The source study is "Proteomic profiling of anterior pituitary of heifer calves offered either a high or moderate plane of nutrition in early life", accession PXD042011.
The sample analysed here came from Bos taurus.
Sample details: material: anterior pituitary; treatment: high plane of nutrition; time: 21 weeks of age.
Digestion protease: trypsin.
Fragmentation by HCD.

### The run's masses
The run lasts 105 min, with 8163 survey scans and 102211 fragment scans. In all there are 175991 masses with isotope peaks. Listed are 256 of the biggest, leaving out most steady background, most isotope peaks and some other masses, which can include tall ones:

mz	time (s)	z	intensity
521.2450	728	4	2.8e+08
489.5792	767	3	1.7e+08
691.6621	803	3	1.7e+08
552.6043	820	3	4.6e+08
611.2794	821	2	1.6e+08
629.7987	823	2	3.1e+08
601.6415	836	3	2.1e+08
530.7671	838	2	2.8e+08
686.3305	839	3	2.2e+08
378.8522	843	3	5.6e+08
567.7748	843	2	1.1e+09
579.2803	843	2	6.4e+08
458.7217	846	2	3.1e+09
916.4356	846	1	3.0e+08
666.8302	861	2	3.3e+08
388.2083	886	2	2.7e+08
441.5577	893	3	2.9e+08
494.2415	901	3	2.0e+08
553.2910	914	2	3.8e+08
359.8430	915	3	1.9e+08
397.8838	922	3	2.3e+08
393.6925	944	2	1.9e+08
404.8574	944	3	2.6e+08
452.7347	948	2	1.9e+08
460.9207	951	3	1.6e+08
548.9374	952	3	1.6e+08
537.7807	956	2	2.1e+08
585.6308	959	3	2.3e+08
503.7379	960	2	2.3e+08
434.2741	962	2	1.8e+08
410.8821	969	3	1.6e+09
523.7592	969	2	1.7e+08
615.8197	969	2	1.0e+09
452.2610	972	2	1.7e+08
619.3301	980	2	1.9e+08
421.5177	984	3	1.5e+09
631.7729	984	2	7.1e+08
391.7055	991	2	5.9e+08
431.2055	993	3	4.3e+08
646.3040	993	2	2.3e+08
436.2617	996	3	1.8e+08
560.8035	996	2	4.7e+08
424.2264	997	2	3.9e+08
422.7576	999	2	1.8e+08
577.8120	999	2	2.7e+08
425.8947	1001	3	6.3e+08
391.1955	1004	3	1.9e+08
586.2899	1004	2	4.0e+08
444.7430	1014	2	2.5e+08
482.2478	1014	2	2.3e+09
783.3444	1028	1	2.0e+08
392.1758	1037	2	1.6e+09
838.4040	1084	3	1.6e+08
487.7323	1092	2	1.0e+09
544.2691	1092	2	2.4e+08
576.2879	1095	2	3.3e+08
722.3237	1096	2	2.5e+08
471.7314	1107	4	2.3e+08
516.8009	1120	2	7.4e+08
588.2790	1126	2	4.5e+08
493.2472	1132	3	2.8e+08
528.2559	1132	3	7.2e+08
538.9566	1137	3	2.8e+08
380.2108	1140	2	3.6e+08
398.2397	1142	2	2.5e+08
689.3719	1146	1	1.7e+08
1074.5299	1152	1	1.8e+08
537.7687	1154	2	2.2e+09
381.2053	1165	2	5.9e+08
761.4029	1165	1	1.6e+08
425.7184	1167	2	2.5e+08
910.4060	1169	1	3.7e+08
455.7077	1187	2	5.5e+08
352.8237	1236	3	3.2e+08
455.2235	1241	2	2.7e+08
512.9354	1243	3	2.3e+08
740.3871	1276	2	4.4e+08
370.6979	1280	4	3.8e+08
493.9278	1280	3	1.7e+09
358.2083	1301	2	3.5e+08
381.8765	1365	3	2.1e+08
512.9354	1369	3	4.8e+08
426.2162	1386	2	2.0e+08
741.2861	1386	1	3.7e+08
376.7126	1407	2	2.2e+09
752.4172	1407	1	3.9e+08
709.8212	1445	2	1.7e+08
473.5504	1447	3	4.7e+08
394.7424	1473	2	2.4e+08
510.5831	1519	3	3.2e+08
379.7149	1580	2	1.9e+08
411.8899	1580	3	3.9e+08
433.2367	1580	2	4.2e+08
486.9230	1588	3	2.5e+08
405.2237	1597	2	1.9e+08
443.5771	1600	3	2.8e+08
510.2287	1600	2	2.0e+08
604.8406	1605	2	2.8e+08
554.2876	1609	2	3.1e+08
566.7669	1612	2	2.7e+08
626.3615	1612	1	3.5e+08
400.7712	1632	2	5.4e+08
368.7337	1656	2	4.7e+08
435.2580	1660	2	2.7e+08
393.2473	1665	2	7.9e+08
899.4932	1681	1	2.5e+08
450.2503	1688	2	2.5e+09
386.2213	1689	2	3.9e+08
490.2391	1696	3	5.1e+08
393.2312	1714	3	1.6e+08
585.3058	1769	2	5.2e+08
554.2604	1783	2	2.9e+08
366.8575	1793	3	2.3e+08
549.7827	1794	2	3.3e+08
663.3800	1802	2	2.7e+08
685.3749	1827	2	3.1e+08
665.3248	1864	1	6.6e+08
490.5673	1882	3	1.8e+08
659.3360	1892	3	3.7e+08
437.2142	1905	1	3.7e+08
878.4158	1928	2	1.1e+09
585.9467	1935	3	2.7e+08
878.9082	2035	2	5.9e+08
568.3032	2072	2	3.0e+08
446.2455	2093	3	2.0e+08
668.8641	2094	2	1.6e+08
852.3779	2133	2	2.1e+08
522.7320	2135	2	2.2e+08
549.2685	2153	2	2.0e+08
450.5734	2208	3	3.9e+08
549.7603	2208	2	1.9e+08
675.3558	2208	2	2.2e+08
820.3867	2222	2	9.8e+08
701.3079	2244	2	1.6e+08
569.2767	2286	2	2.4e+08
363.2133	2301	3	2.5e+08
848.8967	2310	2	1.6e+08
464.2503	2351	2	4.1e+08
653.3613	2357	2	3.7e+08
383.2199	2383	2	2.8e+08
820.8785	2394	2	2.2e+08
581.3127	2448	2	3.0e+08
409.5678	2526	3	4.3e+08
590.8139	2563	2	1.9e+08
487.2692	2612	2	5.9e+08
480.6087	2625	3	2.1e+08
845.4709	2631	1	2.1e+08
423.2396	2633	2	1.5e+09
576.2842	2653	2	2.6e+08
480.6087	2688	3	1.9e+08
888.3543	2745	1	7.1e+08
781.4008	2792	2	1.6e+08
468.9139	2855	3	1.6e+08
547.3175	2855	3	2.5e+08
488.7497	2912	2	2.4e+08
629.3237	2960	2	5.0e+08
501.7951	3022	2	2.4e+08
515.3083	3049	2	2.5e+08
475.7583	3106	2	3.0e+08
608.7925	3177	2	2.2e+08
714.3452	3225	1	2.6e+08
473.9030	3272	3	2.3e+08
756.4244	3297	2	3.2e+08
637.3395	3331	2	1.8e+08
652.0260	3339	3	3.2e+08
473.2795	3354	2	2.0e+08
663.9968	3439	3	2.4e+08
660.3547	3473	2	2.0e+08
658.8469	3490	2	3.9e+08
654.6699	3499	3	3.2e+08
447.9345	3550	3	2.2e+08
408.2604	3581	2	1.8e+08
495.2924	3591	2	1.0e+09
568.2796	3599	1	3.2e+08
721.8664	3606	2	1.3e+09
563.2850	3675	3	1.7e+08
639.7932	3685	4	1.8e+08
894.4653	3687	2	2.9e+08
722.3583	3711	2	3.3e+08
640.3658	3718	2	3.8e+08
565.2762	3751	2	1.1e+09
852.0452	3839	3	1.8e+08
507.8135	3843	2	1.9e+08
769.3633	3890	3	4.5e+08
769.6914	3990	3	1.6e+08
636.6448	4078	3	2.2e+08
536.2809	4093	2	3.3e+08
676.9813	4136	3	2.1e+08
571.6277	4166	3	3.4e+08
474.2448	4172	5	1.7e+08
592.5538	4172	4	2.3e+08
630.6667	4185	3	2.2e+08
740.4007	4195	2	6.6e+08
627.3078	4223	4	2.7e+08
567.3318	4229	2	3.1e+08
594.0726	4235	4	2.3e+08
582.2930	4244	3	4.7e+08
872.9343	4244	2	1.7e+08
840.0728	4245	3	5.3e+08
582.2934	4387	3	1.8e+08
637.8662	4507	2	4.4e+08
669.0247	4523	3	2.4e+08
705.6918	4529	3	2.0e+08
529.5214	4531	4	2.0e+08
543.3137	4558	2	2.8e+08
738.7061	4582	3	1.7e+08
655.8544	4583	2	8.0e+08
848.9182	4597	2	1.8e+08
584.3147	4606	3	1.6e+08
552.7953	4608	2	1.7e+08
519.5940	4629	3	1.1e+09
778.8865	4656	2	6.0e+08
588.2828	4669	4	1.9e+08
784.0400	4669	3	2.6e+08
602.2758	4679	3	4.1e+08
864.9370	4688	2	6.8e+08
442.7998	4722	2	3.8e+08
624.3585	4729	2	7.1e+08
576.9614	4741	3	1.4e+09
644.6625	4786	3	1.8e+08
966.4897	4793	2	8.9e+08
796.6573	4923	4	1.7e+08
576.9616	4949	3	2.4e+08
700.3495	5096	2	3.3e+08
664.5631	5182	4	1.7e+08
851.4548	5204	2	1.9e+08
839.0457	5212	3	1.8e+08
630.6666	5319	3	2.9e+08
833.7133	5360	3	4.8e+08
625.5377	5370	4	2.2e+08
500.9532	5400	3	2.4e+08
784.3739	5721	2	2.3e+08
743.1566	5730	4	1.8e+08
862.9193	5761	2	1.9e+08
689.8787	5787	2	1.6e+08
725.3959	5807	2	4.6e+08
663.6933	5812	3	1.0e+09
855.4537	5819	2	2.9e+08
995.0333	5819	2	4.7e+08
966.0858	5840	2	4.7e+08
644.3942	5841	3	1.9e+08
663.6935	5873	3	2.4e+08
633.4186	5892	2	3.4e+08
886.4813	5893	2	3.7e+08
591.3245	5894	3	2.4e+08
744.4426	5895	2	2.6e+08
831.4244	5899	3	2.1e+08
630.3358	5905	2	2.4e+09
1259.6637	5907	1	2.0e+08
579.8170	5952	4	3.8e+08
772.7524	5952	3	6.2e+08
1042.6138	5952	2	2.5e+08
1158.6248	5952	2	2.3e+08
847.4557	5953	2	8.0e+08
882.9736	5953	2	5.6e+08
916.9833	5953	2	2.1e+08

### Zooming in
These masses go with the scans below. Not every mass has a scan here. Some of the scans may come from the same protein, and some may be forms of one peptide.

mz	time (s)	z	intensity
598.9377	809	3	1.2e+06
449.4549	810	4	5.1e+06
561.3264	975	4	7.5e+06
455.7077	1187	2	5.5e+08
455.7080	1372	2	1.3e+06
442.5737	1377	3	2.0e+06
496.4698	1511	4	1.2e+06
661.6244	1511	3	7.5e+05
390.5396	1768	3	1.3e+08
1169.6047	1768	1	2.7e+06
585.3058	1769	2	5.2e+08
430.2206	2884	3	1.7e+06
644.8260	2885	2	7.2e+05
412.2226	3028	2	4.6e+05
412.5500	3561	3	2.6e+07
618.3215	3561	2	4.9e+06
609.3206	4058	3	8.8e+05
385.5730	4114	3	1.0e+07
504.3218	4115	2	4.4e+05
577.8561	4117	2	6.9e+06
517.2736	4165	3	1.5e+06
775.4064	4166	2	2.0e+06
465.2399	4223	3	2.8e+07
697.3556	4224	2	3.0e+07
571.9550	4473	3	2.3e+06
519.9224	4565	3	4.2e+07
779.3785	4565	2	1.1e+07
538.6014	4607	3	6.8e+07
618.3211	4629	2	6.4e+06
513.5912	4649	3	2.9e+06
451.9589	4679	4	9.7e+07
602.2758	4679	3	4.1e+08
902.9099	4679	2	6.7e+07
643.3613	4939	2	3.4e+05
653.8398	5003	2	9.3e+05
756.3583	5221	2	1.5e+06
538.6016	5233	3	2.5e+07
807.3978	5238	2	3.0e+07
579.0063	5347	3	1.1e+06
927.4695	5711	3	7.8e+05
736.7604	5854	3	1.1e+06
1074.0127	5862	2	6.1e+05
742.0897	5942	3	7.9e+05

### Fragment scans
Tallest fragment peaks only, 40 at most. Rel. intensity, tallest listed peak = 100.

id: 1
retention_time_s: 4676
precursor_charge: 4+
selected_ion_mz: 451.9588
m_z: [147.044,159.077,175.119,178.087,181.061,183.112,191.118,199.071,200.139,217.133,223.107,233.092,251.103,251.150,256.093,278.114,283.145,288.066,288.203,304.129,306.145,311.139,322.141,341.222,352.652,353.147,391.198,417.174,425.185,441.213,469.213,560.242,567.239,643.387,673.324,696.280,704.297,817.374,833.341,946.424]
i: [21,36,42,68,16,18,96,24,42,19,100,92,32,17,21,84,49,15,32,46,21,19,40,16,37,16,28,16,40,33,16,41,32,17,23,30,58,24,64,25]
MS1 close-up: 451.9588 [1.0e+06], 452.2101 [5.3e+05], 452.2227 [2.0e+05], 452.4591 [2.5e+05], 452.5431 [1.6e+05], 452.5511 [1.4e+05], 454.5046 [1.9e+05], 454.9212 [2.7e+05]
Matched peaks: {"175.119": "y(1) +R", "288.203": "y(2) +L", "696.280": "y(3) +C[Glutathione]", "833.341": "y(4) +H", "417.174": "y(4)++", "946.424": "y(5) +L", "251.103": "b(2) +YS", "322.141": "b(3) +A", "469.213": "b(4) +F", "233.092": "b(2)-H2O", "304.129": "b(3)-H2O", "223.107": "a(2)", "441.213": "a(4)", "306.145": "internal-SAF", "391.198": "internal-YNL", "425.185": "internal-FYN"}
Top candidate: YSAFYNLLHC[Glutathione]LR
Match probability: 90%

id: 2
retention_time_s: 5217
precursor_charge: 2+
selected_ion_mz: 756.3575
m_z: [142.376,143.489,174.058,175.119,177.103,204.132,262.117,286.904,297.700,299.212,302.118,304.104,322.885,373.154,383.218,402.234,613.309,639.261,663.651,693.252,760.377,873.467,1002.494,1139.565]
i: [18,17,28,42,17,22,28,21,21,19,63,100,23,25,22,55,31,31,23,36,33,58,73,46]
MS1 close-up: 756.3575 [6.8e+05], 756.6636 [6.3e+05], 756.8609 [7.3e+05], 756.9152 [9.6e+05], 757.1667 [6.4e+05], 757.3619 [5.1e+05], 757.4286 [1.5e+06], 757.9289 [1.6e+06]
Matched peaks: {"175.119": "y(1) +R", "613.309": "y(4) +QYF", "760.377": "y(5) +F", "873.467": "y(6) +L", "1139.565": "y(8) +HE", "174.058": "b(1) +[Acetyl]-M", "302.118": "b(2) +Q", "373.154": "b(3) +A", "639.261": "b(5) +HE"}
Top candidate: [Acetyl]-MQAHELFQYFR
Match probability: 99%

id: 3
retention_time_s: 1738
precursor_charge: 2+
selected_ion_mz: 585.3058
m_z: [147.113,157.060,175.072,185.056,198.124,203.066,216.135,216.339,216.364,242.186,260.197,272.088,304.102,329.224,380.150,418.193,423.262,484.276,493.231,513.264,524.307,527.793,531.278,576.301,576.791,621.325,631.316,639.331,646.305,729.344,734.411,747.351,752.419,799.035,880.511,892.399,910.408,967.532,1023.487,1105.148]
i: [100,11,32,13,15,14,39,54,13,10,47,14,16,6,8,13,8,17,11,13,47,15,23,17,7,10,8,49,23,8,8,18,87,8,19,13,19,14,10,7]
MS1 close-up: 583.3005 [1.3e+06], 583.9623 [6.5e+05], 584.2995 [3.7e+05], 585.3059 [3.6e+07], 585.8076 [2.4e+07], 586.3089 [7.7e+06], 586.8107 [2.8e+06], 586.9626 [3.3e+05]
Matched peaks: {"147.113": "y(1) +K", "260.197": "y(2) +L", "423.262": "y(3) +Y", "524.307": "y(4) +T", "639.331": "y(5) +D", "752.419": "y(6) +I", "880.511": "y(7) +K", "484.276": "y(8)++ +S", "527.793": "y(9)++ +S", "203.066": "b(2) +DS", "418.193": "b(4) +SK", "531.278": "b(5) +I", "646.305": "b(6) +D", "747.351": "b(7) +T", "910.408": "b(8) +Y", "1023.487": "b(9) +L", "242.186": "y(2)-H2O", "621.325": "y(5)-H2O", "734.411": "y(6)-H2O", "185.056": "b(2)-H2O", "272.088": "b(3)-H2O", "513.264": "b(5)-H2O", "729.344": "b(7)-H2O", "892.399": "b(8)-H2O", "175.072": "a(2)", "576.301": "precursor-H2O++", "576.791": "precursor-NH3++", "198.124": "internal-SK-H2O", "216.135": "internal-SK", "493.231": "internal-IDTY"}
Top candidate: DSSKIDTYLK
Match probability: 99%

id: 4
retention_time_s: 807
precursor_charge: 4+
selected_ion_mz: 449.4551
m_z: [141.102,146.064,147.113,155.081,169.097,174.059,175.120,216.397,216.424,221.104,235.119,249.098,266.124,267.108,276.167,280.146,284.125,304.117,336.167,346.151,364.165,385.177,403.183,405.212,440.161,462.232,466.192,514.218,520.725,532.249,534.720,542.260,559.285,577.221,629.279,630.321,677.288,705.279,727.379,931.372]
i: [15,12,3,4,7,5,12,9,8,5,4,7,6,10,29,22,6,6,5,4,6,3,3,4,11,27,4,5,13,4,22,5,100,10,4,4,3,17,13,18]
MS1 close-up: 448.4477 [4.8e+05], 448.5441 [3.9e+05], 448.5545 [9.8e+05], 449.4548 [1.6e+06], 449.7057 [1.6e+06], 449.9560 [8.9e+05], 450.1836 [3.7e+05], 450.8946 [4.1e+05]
Matched peaks: {"175.120": "y(1) +R", "276.167": "y(2) +T", "405.212": "y(3) +E", "462.232": "y(4) +G", "559.285": "y(5) +P", "280.146": "y(5)++", "630.321": "y(6) +A", "727.379": "y(7) +P", "174.059": "b(1) +[Acetyl]-M", "440.161": "b(3) +EH", "577.221": "b(4) +H", "705.279": "b(5) +Q", "931.372": "b(7) +PE", "466.192": "b(7)++", "534.720": "b(8)++ +H", "542.260": "y(5)-NH3", "146.064": "a(1)", "677.288": "a(5)", "141.102": "internal-PA-CO", "155.081": "internal-PG", "169.097": "internal-PA", "235.119": "internal-HP", "249.098": "internal-EH-H2O", "266.124": "internal-HQ", "267.108": "internal-EH", "284.125": "internal-PGE", "346.151": "internal-PEH-H2O", "364.165": "internal-PEH", "403.183": "internal-HHQ", "532.249": "internal-PEHPA"}
Top candidate: [Acetyl]-MEHHQPEHPAPGETR
Match probability: 99%

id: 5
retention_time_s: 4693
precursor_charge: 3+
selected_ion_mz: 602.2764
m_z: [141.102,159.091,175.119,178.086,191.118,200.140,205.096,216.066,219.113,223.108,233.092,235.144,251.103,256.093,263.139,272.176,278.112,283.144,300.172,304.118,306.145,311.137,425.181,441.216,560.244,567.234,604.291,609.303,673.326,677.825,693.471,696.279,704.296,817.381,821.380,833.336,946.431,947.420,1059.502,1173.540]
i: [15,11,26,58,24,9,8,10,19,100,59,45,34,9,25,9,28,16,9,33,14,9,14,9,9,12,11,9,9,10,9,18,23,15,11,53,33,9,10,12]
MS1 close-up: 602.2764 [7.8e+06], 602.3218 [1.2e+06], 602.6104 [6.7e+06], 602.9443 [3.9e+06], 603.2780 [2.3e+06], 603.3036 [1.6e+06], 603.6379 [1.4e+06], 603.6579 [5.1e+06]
The same neutral mass as scan 1, at another charge and at about the same time. Recurring here: that scan's b(2), y(1), y(3), y(4) and y(5).
Matched peaks: {"175.119": "y(1) +R", "696.279": "y(3) +C[Glutathione]L", "833.336": "y(4) +H", "946.431": "y(5) +L", "1059.502": "y(6) +L", "1173.540": "y(7) +N", "821.380": "y(11)++", "251.103": "b(2) +YS", "233.092": "b(2)-H2O", "223.108": "a(2)", "191.118": "internal-AF-CO", "219.113": "internal-AF", "278.112": "internal-YN", "283.144": "internal-FY-CO", "306.145": "internal-SAF", "311.137": "internal-FY", "425.181": "internal-FYN"}
Top candidate: YSAFYNLLHC[Glutathione]LR
Match probability: 90%

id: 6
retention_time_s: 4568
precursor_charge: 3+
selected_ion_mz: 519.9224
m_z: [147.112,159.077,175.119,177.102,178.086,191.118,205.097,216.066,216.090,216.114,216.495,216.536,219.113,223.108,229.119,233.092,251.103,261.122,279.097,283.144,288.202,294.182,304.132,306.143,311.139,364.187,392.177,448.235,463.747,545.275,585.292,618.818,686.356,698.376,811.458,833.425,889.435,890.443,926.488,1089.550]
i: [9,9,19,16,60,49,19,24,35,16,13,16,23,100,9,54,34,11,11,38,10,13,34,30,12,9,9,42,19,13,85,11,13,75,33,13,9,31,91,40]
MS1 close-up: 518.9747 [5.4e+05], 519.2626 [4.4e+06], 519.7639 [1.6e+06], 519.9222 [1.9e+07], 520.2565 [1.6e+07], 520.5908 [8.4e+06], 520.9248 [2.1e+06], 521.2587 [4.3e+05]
Compared with scan 1, the neutral mass is about 247.06 Da lighter. The peaks in common include scan 1's b(2), y(1) and y(2).
Matched peaks: {"175.119": "y(1) +R", "288.202": "y(2) +L", "448.235": "y(3) +C[Carbamidomethyl]", "585.292": "y(4) +H", "698.376": "y(5) +L", "811.458": "y(6) +L", "926.488": "y(7) +N[Deamidated]", "463.747": "y(7)++", "1089.550": "y(8) +Y", "545.275": "y(8)++", "618.818": "y(9)++ +F", "251.103": "b(2) +YS", "233.092": "b(2)-H2O", "304.132": "b(3)-H2O", "223.108": "a(2)", "159.077": "internal-SA", "191.118": "internal-AF-CO", "219.113": "internal-AF", "229.119": "internal-N[Deamidated]L", "279.097": "internal-YN[Deamidated]", "283.144": "internal-FY-CO", "306.143": "internal-SAF", "311.139": "internal-FY"}
Top candidate: YSAFYN[Deamidated]LLHC[Carbamidomethyl]LR
Match probability: 99%

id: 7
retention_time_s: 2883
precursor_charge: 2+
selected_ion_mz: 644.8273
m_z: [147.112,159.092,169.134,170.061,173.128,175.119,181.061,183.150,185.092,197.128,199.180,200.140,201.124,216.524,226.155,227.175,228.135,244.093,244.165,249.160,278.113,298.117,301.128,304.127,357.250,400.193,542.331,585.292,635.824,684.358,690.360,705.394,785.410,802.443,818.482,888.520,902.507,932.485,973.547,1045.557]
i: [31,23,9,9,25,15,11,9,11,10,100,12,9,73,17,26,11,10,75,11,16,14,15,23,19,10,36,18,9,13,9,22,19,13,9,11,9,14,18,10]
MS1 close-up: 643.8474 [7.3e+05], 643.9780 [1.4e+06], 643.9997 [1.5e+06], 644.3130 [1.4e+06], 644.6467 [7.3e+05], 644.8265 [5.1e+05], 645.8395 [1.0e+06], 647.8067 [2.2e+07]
Matched peaks: {"175.119": "y(1) +R", "585.292": "y(5)", "684.358": "y(6) +V", "785.410": "y(7) +T", "932.485": "y(8) +F", "1045.557": "y(9) +L", "244.093": "b(2) +QD", "635.824": "precursor-H2O++"}
Top candidate: QDLFTVHMAAR
Match probability: 90%

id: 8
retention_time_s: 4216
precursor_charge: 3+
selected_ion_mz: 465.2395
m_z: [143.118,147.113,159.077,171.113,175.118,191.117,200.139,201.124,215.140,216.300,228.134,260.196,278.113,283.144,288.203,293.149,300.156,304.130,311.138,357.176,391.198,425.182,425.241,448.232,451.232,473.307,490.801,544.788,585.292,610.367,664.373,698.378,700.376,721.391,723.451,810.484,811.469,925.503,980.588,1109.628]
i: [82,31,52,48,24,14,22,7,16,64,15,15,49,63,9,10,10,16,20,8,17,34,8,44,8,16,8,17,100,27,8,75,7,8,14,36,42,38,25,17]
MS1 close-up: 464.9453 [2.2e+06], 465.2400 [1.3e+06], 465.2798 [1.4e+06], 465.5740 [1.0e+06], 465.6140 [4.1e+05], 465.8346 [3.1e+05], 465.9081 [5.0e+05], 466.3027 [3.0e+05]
Compared with scan 6, the neutral mass is about 164.05 Da lighter. Recurring here: that scan's y(1), y(2), y(3), y(4), y(5) and y(6). Moved by the same mass: scan 6's y(8) to 925.503 (y(7) here).
Matched peaks: {"175.118": "y(1) +R", "288.203": "y(2) +L", "448.232": "y(3) +C[Carbamidomethyl]", "585.292": "y(4) +H", "293.149": "y(4)++", "698.378": "y(5) +L", "811.469": "y(6) +L", "925.503": "y(7) +N", "544.788": "y(8)++ +Y", "159.077": "b(2) +SA", "391.198": "internal-YNL", "425.182": "internal-FYN"}
Top candidate: SAFYNLLHC[Carbamidomethyl]LR
Match probability: 99%

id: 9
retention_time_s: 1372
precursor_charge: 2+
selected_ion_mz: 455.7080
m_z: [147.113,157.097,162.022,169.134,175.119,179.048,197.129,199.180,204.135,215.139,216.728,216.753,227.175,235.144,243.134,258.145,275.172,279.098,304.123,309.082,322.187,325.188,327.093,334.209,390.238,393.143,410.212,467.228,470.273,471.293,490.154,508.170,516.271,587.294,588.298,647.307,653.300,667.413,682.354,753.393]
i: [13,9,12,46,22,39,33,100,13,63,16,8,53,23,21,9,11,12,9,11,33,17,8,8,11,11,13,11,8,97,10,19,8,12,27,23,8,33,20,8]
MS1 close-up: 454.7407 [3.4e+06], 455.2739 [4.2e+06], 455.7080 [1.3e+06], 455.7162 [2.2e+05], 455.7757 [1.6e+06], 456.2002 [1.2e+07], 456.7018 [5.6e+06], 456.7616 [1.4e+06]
Matched peaks: {"179.048": "y(1) +C[Carbamidomethyl]", "227.175": "b(2) +II", "390.238": "b(3) +Y", "199.180": "a(2)"}
Top candidate: IIYNNNC[Carbamidomethyl]
Match probability: 85%
Alternatives: another sequence or form (confidence 15%)

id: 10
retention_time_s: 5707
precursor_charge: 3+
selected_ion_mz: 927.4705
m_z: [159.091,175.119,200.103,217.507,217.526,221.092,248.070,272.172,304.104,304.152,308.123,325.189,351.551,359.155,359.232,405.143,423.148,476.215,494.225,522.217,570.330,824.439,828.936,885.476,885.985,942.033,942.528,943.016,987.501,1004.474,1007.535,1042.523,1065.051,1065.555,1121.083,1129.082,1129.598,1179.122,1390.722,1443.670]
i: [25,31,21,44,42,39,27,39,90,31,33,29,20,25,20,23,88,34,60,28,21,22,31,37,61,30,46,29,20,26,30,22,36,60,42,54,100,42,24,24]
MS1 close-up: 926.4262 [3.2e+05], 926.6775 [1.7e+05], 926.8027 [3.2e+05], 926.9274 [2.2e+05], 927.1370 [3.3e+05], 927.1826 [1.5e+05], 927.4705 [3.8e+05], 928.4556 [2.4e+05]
Matched peaks: {"175.119": "y(1) +R", "828.936": "y(16)++", "885.476": "y(17)++ +L", "942.033": "y(18)++ +I", "1007.535": "y(19)++ +M", "1065.051": "y(20)++ +D", "1129.082": "y(21)++ +Q", "221.092": "b(2) +YG", "308.123": "b(3) +S", "423.148": "b(4) +D", "522.217": "b(5) +V", "570.330": "y(6)-H2O", "405.143": "b(4)-H2O", "359.155": "internal-GSDV", "885.985": "y(17)++ M+1", "942.528": "y(18)++ M+1", "1065.555": "y(20)++ M+1"}
Top candidate: YGSDVQDMILSNAMADRIPIAVSGVR as its M+2 isotope
Match probability: 90%

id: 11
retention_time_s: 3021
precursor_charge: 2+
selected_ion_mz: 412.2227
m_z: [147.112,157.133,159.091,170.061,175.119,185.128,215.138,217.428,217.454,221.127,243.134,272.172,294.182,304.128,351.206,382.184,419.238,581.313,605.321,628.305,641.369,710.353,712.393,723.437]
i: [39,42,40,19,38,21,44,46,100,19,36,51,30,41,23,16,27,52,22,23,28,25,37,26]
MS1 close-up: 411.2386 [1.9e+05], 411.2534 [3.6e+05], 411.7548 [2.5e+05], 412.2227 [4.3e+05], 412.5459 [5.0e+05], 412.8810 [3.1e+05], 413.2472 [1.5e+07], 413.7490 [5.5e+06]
Matched peaks: {"147.112": "y(1) +K", "294.182": "y(2) +F", "351.206": "y(3) +G", "581.313": "y(5) +VM", "710.353": "y(6) +E", "243.134": "b(2) +LE", "215.138": "a(2)"}
Top candidate: LEVMGFK
Match probability: 98%

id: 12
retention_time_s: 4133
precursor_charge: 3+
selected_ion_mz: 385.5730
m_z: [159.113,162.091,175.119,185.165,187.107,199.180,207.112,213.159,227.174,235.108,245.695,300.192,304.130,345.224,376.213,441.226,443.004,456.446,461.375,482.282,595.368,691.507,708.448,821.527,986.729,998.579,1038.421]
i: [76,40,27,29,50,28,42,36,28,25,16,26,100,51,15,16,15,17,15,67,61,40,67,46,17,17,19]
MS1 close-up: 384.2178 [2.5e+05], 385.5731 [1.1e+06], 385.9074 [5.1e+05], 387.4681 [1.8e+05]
Matched peaks: {"175.119": "y(1) +R", "345.224": "y(3) +GI", "482.282": "y(4) +H", "595.368": "y(5) +L", "708.448": "y(6) +L", "821.527": "y(7) +L", "235.108": "b(2) +FS", "207.112": "a(2)", "300.192": "internal-SVL"}
Top candidate: FSVLLLHGIR
Match probability: 99%

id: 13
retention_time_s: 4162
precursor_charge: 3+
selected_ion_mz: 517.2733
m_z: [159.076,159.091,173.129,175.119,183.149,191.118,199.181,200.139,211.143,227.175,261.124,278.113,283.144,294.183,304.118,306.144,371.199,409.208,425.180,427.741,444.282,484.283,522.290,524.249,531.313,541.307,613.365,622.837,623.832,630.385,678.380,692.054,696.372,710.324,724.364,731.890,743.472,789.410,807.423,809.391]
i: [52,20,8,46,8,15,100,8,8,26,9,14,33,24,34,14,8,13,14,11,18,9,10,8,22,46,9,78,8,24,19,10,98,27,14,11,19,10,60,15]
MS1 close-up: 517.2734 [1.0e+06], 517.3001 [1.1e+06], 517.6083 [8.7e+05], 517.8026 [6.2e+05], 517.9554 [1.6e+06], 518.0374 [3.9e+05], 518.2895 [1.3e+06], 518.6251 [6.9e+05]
Relative to scan 8, this peptide measures about 156.10 Da heavier. Recurring here: that scan's b(2) and y(1). Shifted by that mass, divided by the ion's charge: that scan's y(4)++ to 371.199 (y(5)++ here), y(8)++ to 622.837 (y(9)++ here).
Matched peaks: {"175.119": "y(1) +R", "371.199": "y(5)++", "427.741": "y(6)++ +L", "484.283": "y(7)++ +L", "541.307": "y(8)++ +N", "622.837": "y(9)++ +Y", "696.372": "y(10)++ +F", "731.890": "y(11)++ +A", "159.076": "b(2) +SA", "306.144": "b(3) +F", "724.364": "y(5)-NH3", "425.180": "internal-FYN"}
Top candidate: SAFYNLLHC[Carbamidomethyl]LRR
Match probability: 99%

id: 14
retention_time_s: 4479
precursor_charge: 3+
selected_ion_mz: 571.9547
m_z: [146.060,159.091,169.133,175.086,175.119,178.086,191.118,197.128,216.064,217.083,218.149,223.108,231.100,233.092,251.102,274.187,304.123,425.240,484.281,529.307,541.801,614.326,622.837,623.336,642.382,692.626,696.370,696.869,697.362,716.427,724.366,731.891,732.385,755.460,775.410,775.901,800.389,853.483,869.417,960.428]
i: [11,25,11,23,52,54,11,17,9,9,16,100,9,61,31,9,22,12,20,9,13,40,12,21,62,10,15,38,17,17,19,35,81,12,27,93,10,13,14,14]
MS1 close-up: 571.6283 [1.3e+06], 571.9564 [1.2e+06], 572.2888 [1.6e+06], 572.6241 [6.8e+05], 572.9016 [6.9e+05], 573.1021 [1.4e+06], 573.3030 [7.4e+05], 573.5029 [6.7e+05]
Relative to scan 6, the neutral mass is about 156.10 Da heavier. Shared peaks include scan 6's b(2) and y(1). Moved by the same mass, divided by the ion's charge: scan 6's y(7)++ to 541.801 (y(8)++ here), y(8)++ to 623.336 (y(9)++ here), y(9)++ to 696.869 (y(10)++ here).
Matched peaks: {"175.119": "y(1) +R", "484.281": "y(7)++", "541.801": "y(8)++ +N[Deamidated]", "623.336": "y(9)++ +Y", "696.869": "y(10)++ +F", "732.385": "y(11)++ +A", "775.901": "y(12)++ +S", "251.102": "b(2) +YS", "724.366": "y(5)-NH3", "233.092": "b(2)-H2O", "223.108": "a(2)"}
Top candidate: YSAFYN[Deamidated]LLHC[Carbamidomethyl]LRR
Match probability: 98%

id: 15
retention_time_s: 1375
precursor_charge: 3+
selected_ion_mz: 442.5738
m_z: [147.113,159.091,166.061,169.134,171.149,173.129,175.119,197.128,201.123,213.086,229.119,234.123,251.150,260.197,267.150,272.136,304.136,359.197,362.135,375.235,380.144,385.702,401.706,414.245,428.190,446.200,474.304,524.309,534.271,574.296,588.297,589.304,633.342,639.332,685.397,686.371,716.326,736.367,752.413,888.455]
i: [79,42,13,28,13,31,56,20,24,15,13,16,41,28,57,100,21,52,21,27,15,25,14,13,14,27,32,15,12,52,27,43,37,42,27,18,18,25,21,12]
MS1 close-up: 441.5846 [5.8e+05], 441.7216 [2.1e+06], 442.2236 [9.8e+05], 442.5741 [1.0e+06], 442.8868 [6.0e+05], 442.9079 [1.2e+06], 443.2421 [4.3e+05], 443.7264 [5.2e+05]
Relative to scan 3, this peptide measures about 156.10 Da heavier. Recurring here: scan 3's y(1), y(2), y(4), y(5) and y(6). Moved by the same mass: scan 3's b(4) to 574.296 (b(5) here).
Matched peaks: {"147.113": "y(1) +K", "260.197": "y(2) +L", "524.309": "y(4) +TY", "639.332": "y(5) +D", "752.413": "y(6) +I", "272.136": "b(2) +RD", "446.200": "b(4) +SS", "574.296": "b(5) +K", "401.706": "b(7)++ +ID", "428.190": "b(4)-H2O", "362.135": "internal-DTY-H2O", "380.144": "internal-DTY"}
Top candidate: RDSSKIDTYLK
Match probability: 99%

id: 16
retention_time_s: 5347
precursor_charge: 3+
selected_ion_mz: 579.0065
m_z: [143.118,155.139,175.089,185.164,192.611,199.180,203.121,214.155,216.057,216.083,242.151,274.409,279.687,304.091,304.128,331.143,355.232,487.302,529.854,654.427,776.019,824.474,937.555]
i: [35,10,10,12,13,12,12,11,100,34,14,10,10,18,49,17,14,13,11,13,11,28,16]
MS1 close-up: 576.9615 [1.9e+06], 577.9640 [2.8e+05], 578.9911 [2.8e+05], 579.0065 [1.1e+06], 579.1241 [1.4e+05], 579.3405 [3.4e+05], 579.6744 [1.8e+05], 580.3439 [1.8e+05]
Matched peaks: {"487.302": "y(4)", "824.474": "y(7) +TVH", "937.555": "y(8) +L", "331.143": "b(3) +MAQ", "175.089": "a(2)"}
Top candidate: MAQILQILTVHAQLR
Match probability: 90%

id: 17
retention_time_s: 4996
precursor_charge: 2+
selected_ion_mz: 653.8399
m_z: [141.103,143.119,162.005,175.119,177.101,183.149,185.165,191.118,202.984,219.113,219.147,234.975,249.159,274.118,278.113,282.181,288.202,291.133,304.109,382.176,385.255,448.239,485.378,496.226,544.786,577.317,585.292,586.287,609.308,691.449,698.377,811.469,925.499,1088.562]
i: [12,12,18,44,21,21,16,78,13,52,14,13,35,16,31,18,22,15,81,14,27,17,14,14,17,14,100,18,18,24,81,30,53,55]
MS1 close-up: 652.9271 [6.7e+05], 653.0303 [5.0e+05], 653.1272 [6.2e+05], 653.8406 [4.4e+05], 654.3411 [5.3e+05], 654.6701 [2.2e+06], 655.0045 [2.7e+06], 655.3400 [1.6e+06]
Relative to scan 8, this peptide measures about 87.03 Da lighter. Shared peaks include that scan's y(1), y(2), y(3), y(4), y(5), y(6), y(7) and y(8)++.
Matched peaks: {"175.119": "y(1) +R", "288.202": "y(2) +L", "448.239": "y(3) +C[Carbamidomethyl]", "585.292": "y(4) +H", "698.377": "y(5) +L", "811.469": "y(6) +L", "925.499": "y(7) +N", "1088.562": "y(8) +Y", "544.786": "y(8)++", "219.113": "b(2) +AF", "382.176": "b(3) +Y", "496.226": "b(4) +N", "609.308": "b(5) +L", "191.118": "a(2)", "278.113": "internal-YN"}
Top candidate: AFYNLLHC[Carbamidomethyl]LR
Match probability: 99%

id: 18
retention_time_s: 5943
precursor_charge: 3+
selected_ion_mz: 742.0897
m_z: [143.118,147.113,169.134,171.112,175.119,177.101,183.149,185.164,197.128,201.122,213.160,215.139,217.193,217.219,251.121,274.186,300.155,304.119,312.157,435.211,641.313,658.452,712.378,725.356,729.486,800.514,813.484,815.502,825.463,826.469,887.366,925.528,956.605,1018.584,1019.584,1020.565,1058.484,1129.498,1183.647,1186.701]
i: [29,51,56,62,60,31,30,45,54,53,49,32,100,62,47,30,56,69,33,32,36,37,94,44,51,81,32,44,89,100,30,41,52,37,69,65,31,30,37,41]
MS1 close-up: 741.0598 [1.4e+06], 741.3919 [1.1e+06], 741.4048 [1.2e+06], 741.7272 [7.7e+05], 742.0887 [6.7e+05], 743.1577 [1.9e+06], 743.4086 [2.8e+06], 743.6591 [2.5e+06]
Matched peaks: {"147.113": "y(1) +K", "658.452": "y(6)", "729.486": "y(7) +A", "800.514": "y(8) +A", "956.605": "y(10) +GV", "1186.701": "y(12) +TE", "925.528": "y(19)-NH3++", "725.356": "b(8)-H2O", "1020.565": "b(11)-H2O"}
Top candidate: AASQGTQVPVVTEGVAAALLLTK
Match probability: 90%

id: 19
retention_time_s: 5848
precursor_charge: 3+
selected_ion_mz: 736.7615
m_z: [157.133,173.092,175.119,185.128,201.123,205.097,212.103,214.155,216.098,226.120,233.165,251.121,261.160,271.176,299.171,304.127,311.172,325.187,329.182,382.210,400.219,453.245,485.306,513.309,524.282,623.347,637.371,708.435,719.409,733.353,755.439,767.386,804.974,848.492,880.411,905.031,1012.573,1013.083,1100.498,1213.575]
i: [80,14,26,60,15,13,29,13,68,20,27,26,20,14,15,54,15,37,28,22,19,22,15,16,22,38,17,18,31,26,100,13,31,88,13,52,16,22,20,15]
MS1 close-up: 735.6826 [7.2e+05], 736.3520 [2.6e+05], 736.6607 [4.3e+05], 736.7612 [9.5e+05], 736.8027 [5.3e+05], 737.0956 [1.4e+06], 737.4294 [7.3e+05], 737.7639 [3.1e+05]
Matched peaks: {"175.119": "y(1) +R", "755.439": "y(13)++", "804.974": "y(14)++ +V", "848.492": "y(15)++ +S", "905.031": "y(16)++ +L", "1012.573": "y(18)++ +SQ", "185.128": "b(2) +AL", "400.219": "b(4) +SQ", "513.309": "b(5) +L", "271.176": "y(2)-NH3", "382.210": "b(4)-H2O", "157.133": "a(2)", "485.306": "a(5)", "201.123": "internal-LS", "216.098": "internal-SQ", "299.171": "internal-LGQ", "311.172": "internal-LSQ-H2O", "329.182": "internal-LSQ", "1013.083": "y(18)++ M+1"}
Top candidate: ALSQLSVPLGQLREEVLSLR
Match probability: 90%

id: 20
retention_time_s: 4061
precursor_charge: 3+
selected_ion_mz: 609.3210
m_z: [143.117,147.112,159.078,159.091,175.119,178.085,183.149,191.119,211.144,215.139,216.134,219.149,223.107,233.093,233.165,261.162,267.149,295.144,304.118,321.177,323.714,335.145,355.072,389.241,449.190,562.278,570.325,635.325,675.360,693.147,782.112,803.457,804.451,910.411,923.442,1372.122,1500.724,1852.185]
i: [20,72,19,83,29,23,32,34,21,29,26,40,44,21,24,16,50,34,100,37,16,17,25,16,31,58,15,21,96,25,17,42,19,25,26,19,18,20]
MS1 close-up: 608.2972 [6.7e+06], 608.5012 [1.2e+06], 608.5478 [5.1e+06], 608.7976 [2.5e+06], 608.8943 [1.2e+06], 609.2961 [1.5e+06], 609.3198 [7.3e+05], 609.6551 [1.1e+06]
Matched peaks: {"175.119": "y(1) +R", "335.145": "y(2) +C[Carbamidomethyl]", "449.190": "y(3) +N", "562.278": "y(4) +L", "675.360": "y(5) +L", "803.457": "y(6) +K", "910.411": "b(8)"}
Top candidate: DSSKIDTYLKLLNC[Carbamidomethyl]R
Match probability: 99%

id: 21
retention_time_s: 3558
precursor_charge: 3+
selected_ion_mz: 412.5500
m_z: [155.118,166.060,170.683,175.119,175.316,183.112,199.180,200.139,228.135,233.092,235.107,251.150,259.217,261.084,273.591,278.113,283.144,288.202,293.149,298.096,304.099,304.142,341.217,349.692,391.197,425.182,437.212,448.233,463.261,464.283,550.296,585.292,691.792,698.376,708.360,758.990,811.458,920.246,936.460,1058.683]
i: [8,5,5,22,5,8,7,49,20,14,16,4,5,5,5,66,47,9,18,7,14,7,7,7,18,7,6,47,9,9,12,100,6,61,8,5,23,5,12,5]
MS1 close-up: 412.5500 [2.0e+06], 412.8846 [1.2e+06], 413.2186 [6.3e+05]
Compared with scan 17, the neutral mass is about 71.04 Da lighter. Shared peaks include that scan's y(1), y(2), y(3), y(4), y(5) and y(6). Shifted by that mass: scan 17's b(4) to 425.182 (b(3) here).
Matched peaks: {"175.119": "y(1) +R", "288.202": "y(2) +L", "448.233": "y(3) +C[Carbamidomethyl]", "585.292": "y(4) +H", "293.149": "y(4)++", "698.376": "y(5) +L", "349.692": "y(5)++", "811.458": "y(6) +L", "425.182": "b(3) +FYN", "283.144": "a(2)", "200.139": "internal-NL-CO", "228.135": "internal-NL", "251.150": "internal-LH", "278.113": "internal-YN", "298.096": "internal-HC[Carbamidomethyl]", "341.217": "internal-NLL", "391.197": "internal-YNL"}
Top candidate: FYNLLHC[Carbamidomethyl]LR
Match probability: 99%

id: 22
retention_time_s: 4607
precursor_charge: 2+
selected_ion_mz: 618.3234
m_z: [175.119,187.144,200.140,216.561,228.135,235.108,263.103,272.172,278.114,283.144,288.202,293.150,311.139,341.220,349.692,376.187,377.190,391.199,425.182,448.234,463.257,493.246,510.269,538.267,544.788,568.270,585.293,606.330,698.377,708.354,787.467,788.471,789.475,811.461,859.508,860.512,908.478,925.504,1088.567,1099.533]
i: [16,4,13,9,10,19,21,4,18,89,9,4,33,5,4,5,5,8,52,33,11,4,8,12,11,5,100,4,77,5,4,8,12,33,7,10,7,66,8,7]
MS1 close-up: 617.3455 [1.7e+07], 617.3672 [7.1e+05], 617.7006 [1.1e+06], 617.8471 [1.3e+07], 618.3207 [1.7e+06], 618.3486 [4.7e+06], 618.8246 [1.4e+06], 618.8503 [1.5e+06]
The same neutral mass as scan 21, at another charge, but 17 min later. Recurring here: scan 21's y(1), y(2), y(3), y(4), y(4)++, y(5), y(5)++ and y(6).
Matched peaks: {"175.119": "y(1) +R", "288.202": "y(2) +L", "448.234": "y(3) +C[Carbamidomethyl]", "585.293": "y(4) +H", "293.150": "y(4)++", "698.377": "y(5) +L", "349.692": "y(5)++", "811.461": "y(6) +L", "925.504": "y(7) +N", "463.257": "y(7)++", "1088.567": "y(8) +Y", "544.788": "y(8)++", "311.139": "b(2) +FY", "425.182": "b(3) +N", "538.267": "b(4) +L", "568.270": "y(4)-NH3", "908.478": "y(7)-NH3", "283.144": "a(2)", "510.269": "a(4)", "200.140": "internal-NL-CO", "228.135": "internal-NL", "278.114": "internal-YN", "341.220": "internal-NLL", "391.199": "internal-YNL"}
Top candidate: FYNLLHC[Carbamidomethyl]LR
Match probability: 99%

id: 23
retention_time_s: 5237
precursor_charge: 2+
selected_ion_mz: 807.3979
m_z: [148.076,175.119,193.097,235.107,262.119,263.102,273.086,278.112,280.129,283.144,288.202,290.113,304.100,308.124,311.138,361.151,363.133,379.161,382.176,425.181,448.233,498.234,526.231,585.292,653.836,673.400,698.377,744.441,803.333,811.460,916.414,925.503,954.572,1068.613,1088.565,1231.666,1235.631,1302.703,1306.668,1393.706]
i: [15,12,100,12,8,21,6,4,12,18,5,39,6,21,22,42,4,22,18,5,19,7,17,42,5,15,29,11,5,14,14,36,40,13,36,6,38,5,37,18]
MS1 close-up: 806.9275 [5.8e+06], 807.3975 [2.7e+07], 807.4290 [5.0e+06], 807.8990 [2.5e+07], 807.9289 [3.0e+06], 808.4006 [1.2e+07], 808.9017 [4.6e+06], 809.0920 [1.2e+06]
Relative to scan 6, this peptide measures about 56.04 Da heavier. Recurring here: scan 6's y(1), y(2), y(3), y(4), y(5) and y(6).
Matched peaks: {"175.119": "y(1) +R", "288.202": "y(2) +L", "448.233": "y(3) +C[Carbamidomethyl]", "585.292": "y(4) +H", "698.377": "y(5) +L", "811.460": "y(6) +L", "925.503": "y(7) +N", "1088.565": "y(8) +Y", "1235.631": "y(9) +F", "1306.668": "y(10) +A", "653.836": "y(10)++", "1393.706": "y(11) +S", "308.124": "b(2) +[Carbamidomethyl]-YS", "379.161": "b(3) +A", "526.231": "b(4) +F", "803.333": "b(6) +YN", "916.414": "b(7) +L", "290.113": "b(2)-H2O", "361.151": "b(3)-H2O", "193.097": "a(1)", "280.129": "a(2)", "498.234": "a(4)", "278.112": "internal-YN", "283.144": "internal-FY-CO", "311.138": "internal-FY", "382.176": "internal-AFY", "425.181": "internal-FYN"}
Top candidate: [Carbamidomethyl]-YSAFYNLLHC[Carbamidomethyl]LR
Match probability: 90%

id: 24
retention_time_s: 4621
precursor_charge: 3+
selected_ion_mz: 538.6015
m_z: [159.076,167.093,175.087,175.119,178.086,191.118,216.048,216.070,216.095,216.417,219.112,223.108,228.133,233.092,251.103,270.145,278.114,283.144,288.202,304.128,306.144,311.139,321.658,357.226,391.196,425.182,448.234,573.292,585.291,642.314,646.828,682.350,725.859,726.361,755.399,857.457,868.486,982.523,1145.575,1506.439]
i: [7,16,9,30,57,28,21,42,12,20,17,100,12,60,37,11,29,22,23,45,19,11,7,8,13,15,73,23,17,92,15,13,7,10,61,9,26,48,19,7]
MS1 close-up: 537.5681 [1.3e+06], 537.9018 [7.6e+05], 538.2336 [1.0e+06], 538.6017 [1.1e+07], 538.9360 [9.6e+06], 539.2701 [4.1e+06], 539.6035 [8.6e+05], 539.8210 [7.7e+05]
The same neutral mass as scan 23, at another charge, but 10 min earlier. A modification may sit on another residue here, which would move the fragments between the two sites. Recurring here: scan 23's y(1), y(2) and y(3).
Matched peaks: {"175.119": "y(1) +R", "288.202": "y(2) +L", "448.234": "y(3) +C[Carbamidomethyl]", "642.314": "y(4) +H[Carbamidomethyl]", "321.658": "y(4)++", "755.399": "y(5) +L", "868.486": "y(6) +L", "982.523": "y(7) +N", "1145.575": "y(8) +Y", "573.292": "y(8)++", "646.828": "y(9)++ +F", "682.350": "y(10)++ +A", "725.859": "y(11)++ +S", "251.103": "b(2) +YS", "233.092": "b(2)-H2O", "304.128": "b(3)-H2O", "223.108": "a(2)", "159.076": "internal-SA", "191.118": "internal-AF-CO", "219.112": "internal-AF", "228.133": "internal-NL", "278.114": "internal-YN", "283.144": "internal-FY-CO", "306.144": "internal-SAF", "311.139": "internal-FY", "391.196": "internal-YNL", "425.182": "internal-FYN", "726.361": "y(11)++ M+1"}
Top candidate: YSAFYNLLH[Carbamidomethyl]C[Carbamidomethyl]LR
Match probability: 90%

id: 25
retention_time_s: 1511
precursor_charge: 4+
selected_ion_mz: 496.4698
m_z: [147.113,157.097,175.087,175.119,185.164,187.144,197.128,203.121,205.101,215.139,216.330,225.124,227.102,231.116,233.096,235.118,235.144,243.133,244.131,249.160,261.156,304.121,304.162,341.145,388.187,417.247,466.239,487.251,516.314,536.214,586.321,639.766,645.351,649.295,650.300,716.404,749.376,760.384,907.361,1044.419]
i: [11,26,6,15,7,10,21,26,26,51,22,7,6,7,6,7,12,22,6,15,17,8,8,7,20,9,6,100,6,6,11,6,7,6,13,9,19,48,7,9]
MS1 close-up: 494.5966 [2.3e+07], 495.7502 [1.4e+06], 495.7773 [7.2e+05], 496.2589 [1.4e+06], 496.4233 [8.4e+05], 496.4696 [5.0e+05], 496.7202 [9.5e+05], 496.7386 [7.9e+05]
Matched peaks: {"175.119": "y(1) +R", "304.162": "y(2) +E", "907.361": "y(7)", "1044.419": "y(8) +H", "639.766": "y(10)++ +PH", "231.116": "b(2) +MV", "203.121": "a(2)"}
Top candidate: MVLTEMPHHSEEEEER
Match probability: 90%
Apparently also in the isolation window: TMDEVIER, charge 2, m/z 496.74; its peaks: b(2) 233.096, y(3) 417.247, y(4) 516.314, y(5) 645.351, y(6) 760.384

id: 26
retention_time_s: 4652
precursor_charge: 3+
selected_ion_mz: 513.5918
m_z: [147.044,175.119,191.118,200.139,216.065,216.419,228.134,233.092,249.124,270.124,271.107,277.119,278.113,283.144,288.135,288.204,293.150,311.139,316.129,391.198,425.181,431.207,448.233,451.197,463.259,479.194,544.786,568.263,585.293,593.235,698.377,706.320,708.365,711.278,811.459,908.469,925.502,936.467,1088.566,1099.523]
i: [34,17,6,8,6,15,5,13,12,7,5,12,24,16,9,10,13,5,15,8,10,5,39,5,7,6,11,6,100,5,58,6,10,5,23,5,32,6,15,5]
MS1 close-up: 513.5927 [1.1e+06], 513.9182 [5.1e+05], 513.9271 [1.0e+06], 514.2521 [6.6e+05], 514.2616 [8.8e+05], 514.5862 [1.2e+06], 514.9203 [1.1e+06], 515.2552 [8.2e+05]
Compared with scan 23, the neutral mass is about 75.03 Da lighter. The peaks in common include scan 23's y(1), y(2), y(3), y(4), y(5), y(6), y(7) and y(8). Moved by the same mass: that scan's b(2) to 233.092, b(4) to 451.197.
Matched peaks: {"175.119": "y(1) +R", "288.204": "y(2) +L", "448.233": "y(3) +C[Carbamidomethyl]", "585.293": "y(4) +H", "293.150": "y(4)++", "698.377": "y(5) +L", "811.459": "y(6) +L", "925.502": "y(7) +N", "463.259": "y(7)++", "1088.566": "y(8) +Y", "544.786": "y(8)++", "233.092": "b(2) +YS[Dehydrated]", "451.197": "b(4) +AF", "431.207": "y(3)-NH3", "568.263": "y(4)-NH3", "908.469": "y(7)-NH3", "711.278": "b(6)-NH3", "936.467": "b(8)-H2O", "200.139": "internal-NL-CO", "228.134": "internal-NL", "270.124": "internal-S[Dehydrated]AF-H2O", "278.113": "internal-YN", "283.144": "internal-FY-CO", "288.135": "internal-S[Dehydrated]AF", "311.139": "internal-FY", "391.198": "internal-YNL", "425.181": "internal-FYN"}
Top candidate: YS[Dehydrated]AFYNLLHC[Carbamidomethyl]LR
Match probability: 85%
Alternatives: another sequence or form (confidence 15%)

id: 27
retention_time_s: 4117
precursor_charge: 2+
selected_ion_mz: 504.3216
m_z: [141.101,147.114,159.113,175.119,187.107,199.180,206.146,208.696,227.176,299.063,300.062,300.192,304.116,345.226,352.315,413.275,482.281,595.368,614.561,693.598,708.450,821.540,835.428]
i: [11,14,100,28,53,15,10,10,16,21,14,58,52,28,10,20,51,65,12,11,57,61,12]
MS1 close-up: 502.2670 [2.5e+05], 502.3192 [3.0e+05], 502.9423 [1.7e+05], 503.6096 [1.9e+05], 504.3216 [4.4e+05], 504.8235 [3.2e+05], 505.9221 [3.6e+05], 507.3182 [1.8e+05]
Relative to scan 12, the neutral mass is about 147.07 Da lighter. The two peak together, so the shorter may have broken off the longer in the ion source. The peaks in common include that scan's y(1), y(3), y(4), y(5), y(6) and y(7).
Matched peaks: {"175.119": "y(1) +R", "345.226": "y(3) +GI", "482.281": "y(4) +H", "595.368": "y(5) +L", "708.450": "y(6) +L", "821.540": "y(7) +L", "187.107": "b(2) +SV", "300.192": "b(3) +L", "413.275": "b(4) +L", "159.113": "a(2)", "199.180": "internal-LL-CO", "227.176": "internal-LL"}
Top candidate: SVLLLHGIR
Match probability: 99%

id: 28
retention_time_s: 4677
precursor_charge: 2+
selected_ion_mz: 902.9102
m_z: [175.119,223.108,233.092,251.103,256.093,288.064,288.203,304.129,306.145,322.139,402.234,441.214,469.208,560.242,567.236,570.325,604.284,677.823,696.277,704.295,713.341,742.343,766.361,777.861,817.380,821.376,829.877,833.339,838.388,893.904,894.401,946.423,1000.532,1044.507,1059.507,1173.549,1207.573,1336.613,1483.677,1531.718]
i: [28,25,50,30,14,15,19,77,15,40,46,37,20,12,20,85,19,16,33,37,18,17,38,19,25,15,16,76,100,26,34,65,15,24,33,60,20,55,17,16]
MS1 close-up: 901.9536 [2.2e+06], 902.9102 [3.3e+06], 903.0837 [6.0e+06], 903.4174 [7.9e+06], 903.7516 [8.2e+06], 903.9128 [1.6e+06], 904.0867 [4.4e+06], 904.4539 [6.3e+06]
The same neutral mass as scan 1, in a different charge state and at about the same time. The peaks in common include scan 1's b(2), b(3), b(4), y(1), y(2), y(3), y(4) and y(5).
Matched peaks: {"175.119": "y(1) +R", "288.203": "y(2) +L", "696.277": "y(3) +C[Glutathione]", "833.339": "y(4) +H", "946.423": "y(5) +L", "1059.507": "y(6) +L", "1173.549": "y(7) +N", "1336.613": "y(8) +Y", "1483.677": "y(9) +F", "742.343": "y(9)++", "777.861": "y(10)++ +A", "821.376": "y(11)++ +S", "251.103": "b(2) +YS", "322.139": "b(3) +A", "469.208": "b(4) +F", "233.092": "b(2)-H2O", "304.129": "b(3)-H2O", "223.108": "a(2)", "441.214": "a(4)", "893.904": "precursor-H2O++", "894.401": "precursor-NH3++", "306.145": "internal-SAF"}
Top candidate: YSAFYNLLHC[Glutathione]LR
Match probability: 90%

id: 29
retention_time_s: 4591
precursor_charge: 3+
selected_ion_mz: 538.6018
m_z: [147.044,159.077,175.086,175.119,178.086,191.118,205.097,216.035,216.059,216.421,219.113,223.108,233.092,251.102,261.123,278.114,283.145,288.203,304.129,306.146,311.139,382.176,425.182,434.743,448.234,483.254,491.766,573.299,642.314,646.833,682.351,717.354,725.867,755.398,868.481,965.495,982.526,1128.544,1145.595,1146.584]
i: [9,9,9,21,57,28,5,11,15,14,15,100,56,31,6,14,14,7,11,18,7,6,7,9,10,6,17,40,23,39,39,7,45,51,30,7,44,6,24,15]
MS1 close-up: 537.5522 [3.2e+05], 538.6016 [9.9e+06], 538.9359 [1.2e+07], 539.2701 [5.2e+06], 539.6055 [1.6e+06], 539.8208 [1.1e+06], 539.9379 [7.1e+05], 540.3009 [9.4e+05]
The same precursor as scan 24. The peaks in common include scan 24's y(5), y(6), y(7), y(8), y(8)++, y(9)++, y(10)++ and y(11)++.
Matched peaks: {"175.119": "y(1) +R", "288.203": "y(2) +L", "448.234": "y(3) +C[Carbamidomethyl]", "642.314": "y(4) +H[Carbamidomethyl]", "755.398": "y(5) +L", "868.481": "y(6) +L", "434.743": "y(6)++", "982.526": "y(7) +N", "491.766": "y(7)++", "1145.595": "y(8) +Y", "573.299": "y(8)++", "646.833": "y(9)++ +F", "682.351": "y(10)++ +A", "725.867": "y(11)++ +S", "251.102": "b(2) +YS", "965.495": "y(7)-NH3", "483.254": "y(7)-NH3++", "717.354": "y(11)-NH3++", "233.092": "b(2)-H2O", "304.129": "b(3)-H2O", "223.108": "a(2)", "159.077": "internal-SA", "191.118": "internal-AF-CO", "219.113": "internal-AF", "278.114": "internal-YN", "283.145": "internal-FY-CO", "306.146": "internal-SAF", "311.139": "internal-FY", "382.176": "internal-AFY", "425.182": "internal-FYN"}
Top candidate: YSAFYNLLH[Carbamidomethyl]C[Carbamidomethyl]LR
Match probability: 90%

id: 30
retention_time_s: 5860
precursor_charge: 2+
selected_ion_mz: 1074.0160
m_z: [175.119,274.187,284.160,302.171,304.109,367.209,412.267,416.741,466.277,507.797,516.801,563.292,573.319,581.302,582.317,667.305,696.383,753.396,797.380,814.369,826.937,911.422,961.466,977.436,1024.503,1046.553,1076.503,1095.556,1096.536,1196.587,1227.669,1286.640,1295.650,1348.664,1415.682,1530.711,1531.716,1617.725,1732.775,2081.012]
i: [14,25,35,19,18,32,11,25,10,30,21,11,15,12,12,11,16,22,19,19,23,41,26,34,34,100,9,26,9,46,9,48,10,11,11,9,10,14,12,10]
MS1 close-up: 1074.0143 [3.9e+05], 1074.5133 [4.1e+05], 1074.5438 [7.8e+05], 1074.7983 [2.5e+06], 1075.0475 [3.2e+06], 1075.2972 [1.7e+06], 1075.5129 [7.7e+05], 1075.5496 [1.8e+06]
Matched peaks: {"175.119": "y(1) +R", "274.187": "y(2) +V", "667.305": "y(5) +YDD", "814.369": "y(6) +F", "977.436": "y(7) +Y", "1076.503": "y(8) +V", "1286.640": "y(10) +PL", "1415.682": "y(11) +E", "1530.711": "y(12) +D", "1732.775": "y(14) +DS", "302.171": "b(3) +STL", "284.160": "b(3)-H2O", "1531.716": "y(12) M+1"}
Top candidate: STLLDSDEPLVYFYDDVR
Match probability: 99%

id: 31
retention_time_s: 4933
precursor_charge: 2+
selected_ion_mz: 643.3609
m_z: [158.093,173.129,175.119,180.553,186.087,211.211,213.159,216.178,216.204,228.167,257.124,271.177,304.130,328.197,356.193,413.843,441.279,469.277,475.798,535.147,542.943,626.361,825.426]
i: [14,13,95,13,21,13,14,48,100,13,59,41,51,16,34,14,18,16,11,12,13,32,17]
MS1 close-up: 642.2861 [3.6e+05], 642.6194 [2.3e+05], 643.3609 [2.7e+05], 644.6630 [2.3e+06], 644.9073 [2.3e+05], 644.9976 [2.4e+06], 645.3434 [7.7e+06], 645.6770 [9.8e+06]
Matched peaks: no assignments
Top candidate: not identified

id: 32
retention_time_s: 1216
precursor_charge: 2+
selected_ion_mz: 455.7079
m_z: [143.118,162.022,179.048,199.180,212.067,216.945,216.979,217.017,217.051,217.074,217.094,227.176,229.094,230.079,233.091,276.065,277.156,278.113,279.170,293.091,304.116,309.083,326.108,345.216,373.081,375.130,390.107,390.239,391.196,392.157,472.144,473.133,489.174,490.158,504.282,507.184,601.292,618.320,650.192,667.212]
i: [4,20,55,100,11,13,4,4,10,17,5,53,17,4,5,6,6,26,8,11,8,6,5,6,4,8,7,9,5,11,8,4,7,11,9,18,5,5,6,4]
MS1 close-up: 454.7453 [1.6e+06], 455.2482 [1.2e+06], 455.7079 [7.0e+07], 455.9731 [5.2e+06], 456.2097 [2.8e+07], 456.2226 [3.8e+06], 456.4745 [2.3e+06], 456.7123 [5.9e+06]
The same precursor as scan 9, but 3 min earlier. Shared peaks include that scan's b(2), b(3) and y(1).
Matched peaks: {"179.048": "y(1) +C[Carbamidomethyl]", "293.091": "y(2) +N", "227.176": "b(2) +II", "390.239": "b(3) +Y", "504.282": "b(4) +N", "618.320": "b(5) +N", "276.065": "y(2)-NH3", "390.107": "y(3)-NH3", "667.212": "y(5)-NH3", "601.292": "b(5)-NH3", "199.180": "a(2)", "229.094": "internal-NN", "277.156": "internal-IY", "278.113": "internal-YN", "391.196": "internal-IYN", "392.157": "internal-YNN"}
Top candidate: IIYNNNC[Carbamidomethyl]
Match probability: 99%

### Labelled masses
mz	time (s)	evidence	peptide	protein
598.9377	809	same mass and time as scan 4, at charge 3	[Acetyl]-MEHHQPEHPAPGETR	MINDY1
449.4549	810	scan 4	[Acetyl]-MEHHQPEHPAPGETR	MINDY1
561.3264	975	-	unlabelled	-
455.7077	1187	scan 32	IIYNNNC[Carbamidomethyl]	PRL
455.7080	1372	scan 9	IIYNNNC[Carbamidomethyl]	PRL
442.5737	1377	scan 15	RDSSKIDTYLK	PRL
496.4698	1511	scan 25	MVLTEMPHHSEEEEER	GCN1
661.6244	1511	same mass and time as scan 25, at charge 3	MVLTEMPHHSEEEEER	GCN1
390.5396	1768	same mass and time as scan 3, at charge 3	DSSKIDTYLK	PRL
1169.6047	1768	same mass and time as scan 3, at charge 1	DSSKIDTYLK	PRL
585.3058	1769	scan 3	DSSKIDTYLK	PRL
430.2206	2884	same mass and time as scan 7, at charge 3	QDLFTVHMAAR	ATP6V1H
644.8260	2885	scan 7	QDLFTVHMAAR	ATP6V1H
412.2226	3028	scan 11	LEVMGFK	COG2
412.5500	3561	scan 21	FYNLLHC[Carbamidomethyl]LR	PRL
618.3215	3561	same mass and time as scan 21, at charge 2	FYNLLHC[Carbamidomethyl]LR	PRL
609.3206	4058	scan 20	DSSKIDTYLKLLNC[Carbamidomethyl]R	PRL
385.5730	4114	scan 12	FSVLLLHGIR	ABHD14B
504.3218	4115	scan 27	SVLLLHGIR	ABHD14B
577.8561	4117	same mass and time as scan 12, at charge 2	FSVLLLHGIR	ABHD14B
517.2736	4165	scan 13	SAFYNLLHC[Carbamidomethyl]LRR	PRL
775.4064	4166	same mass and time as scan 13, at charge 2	SAFYNLLHC[Carbamidomethyl]LRR	PRL
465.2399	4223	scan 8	SAFYNLLHC[Carbamidomethyl]LR	PRL
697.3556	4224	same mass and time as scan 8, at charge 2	SAFYNLLHC[Carbamidomethyl]LR	PRL
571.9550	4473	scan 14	YSAFYN[Deamidated]LLHC[Carbamidomethyl]LRR	PRL
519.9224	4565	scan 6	YSAFYN[Deamidated]LLHC[Carbamidomethyl]LR	PRL
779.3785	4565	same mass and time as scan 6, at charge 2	YSAFYN[Deamidated]LLHC[Carbamidomethyl]LR	PRL
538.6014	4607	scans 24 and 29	YSAFYNLLH[Carbamidomethyl]C[Carbamidomethyl]LR	PRL
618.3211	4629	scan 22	FYNLLHC[Carbamidomethyl]LR	PRL
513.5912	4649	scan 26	YS[Dehydrated]AFYNLLHC[Carbamidomethyl]LR	PRL
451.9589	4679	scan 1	YSAFYNLLHC[Glutathione]LR	PRL
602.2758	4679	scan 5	YSAFYNLLHC[Glutathione]LR	PRL
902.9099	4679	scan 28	YSAFYNLLHC[Glutathione]LR	PRL
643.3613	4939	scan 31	unlabelled	-
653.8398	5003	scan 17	AFYNLLHC[Carbamidomethyl]LR	PRL
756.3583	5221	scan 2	[Acetyl]-MQAHELFQYFR	ACSL1
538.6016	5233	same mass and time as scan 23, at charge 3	[Carbamidomethyl]-YSAFYNLLHC[Carbamidomethyl]LR	PRL
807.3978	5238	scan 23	[Carbamidomethyl]-YSAFYNLLHC[Carbamidomethyl]LR	PRL
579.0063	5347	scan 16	MAQILQILTVHAQLR	GCN1
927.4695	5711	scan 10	YGSDVQDMILSNAMADRIPIAVSGVR as its M+2 isotope	GCN1
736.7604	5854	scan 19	ALSQLSVPLGQLREEVLSLR	COG2
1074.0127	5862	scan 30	STLLDSDEPLVYFYDDVR	ACSL1
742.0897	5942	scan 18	AASQGTQVPVVTEGVAAALLLTK	GCN1

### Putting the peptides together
- Scans 1, 3, 5, 6, 8, 9, 13, 14, 15, 17, 20, 21, 22, 23, 24, 26, 28, 29 and 32: 10 peptides of Prolactin (PRL, P01239). These scans cover residues 195-229 of its 229 residues.
- Scans 2 and 30: 2 peptides of Long-chain-fatty-acid--CoA ligase (ACSL1, A0AAA9TPD6). These scans cover residues 72-82 and 144-161 of its 769 residues.
- Scans 10, 16, 18 and 25: 4 peptides of Stalled ribosome sensor GCN1 (GCN1, A0A3Q1N191). These scans cover residues 490-512, 1001-1031 and 2519-2544 of its 2685 residues.
- Scans 11 and 19: 2 peptides of Conserved oligomeric Golgi complex subunit 2 (COG2, F1MQ89). These scans cover residues 84-103 and 538-544 of its 739 residues.
- Scans 12 and 27: 2 peptides of Putative protein-lysine deacylase ABHD14B (ABHD14B, A7YY28). These scans cover residues 33-42 of its 210 residues.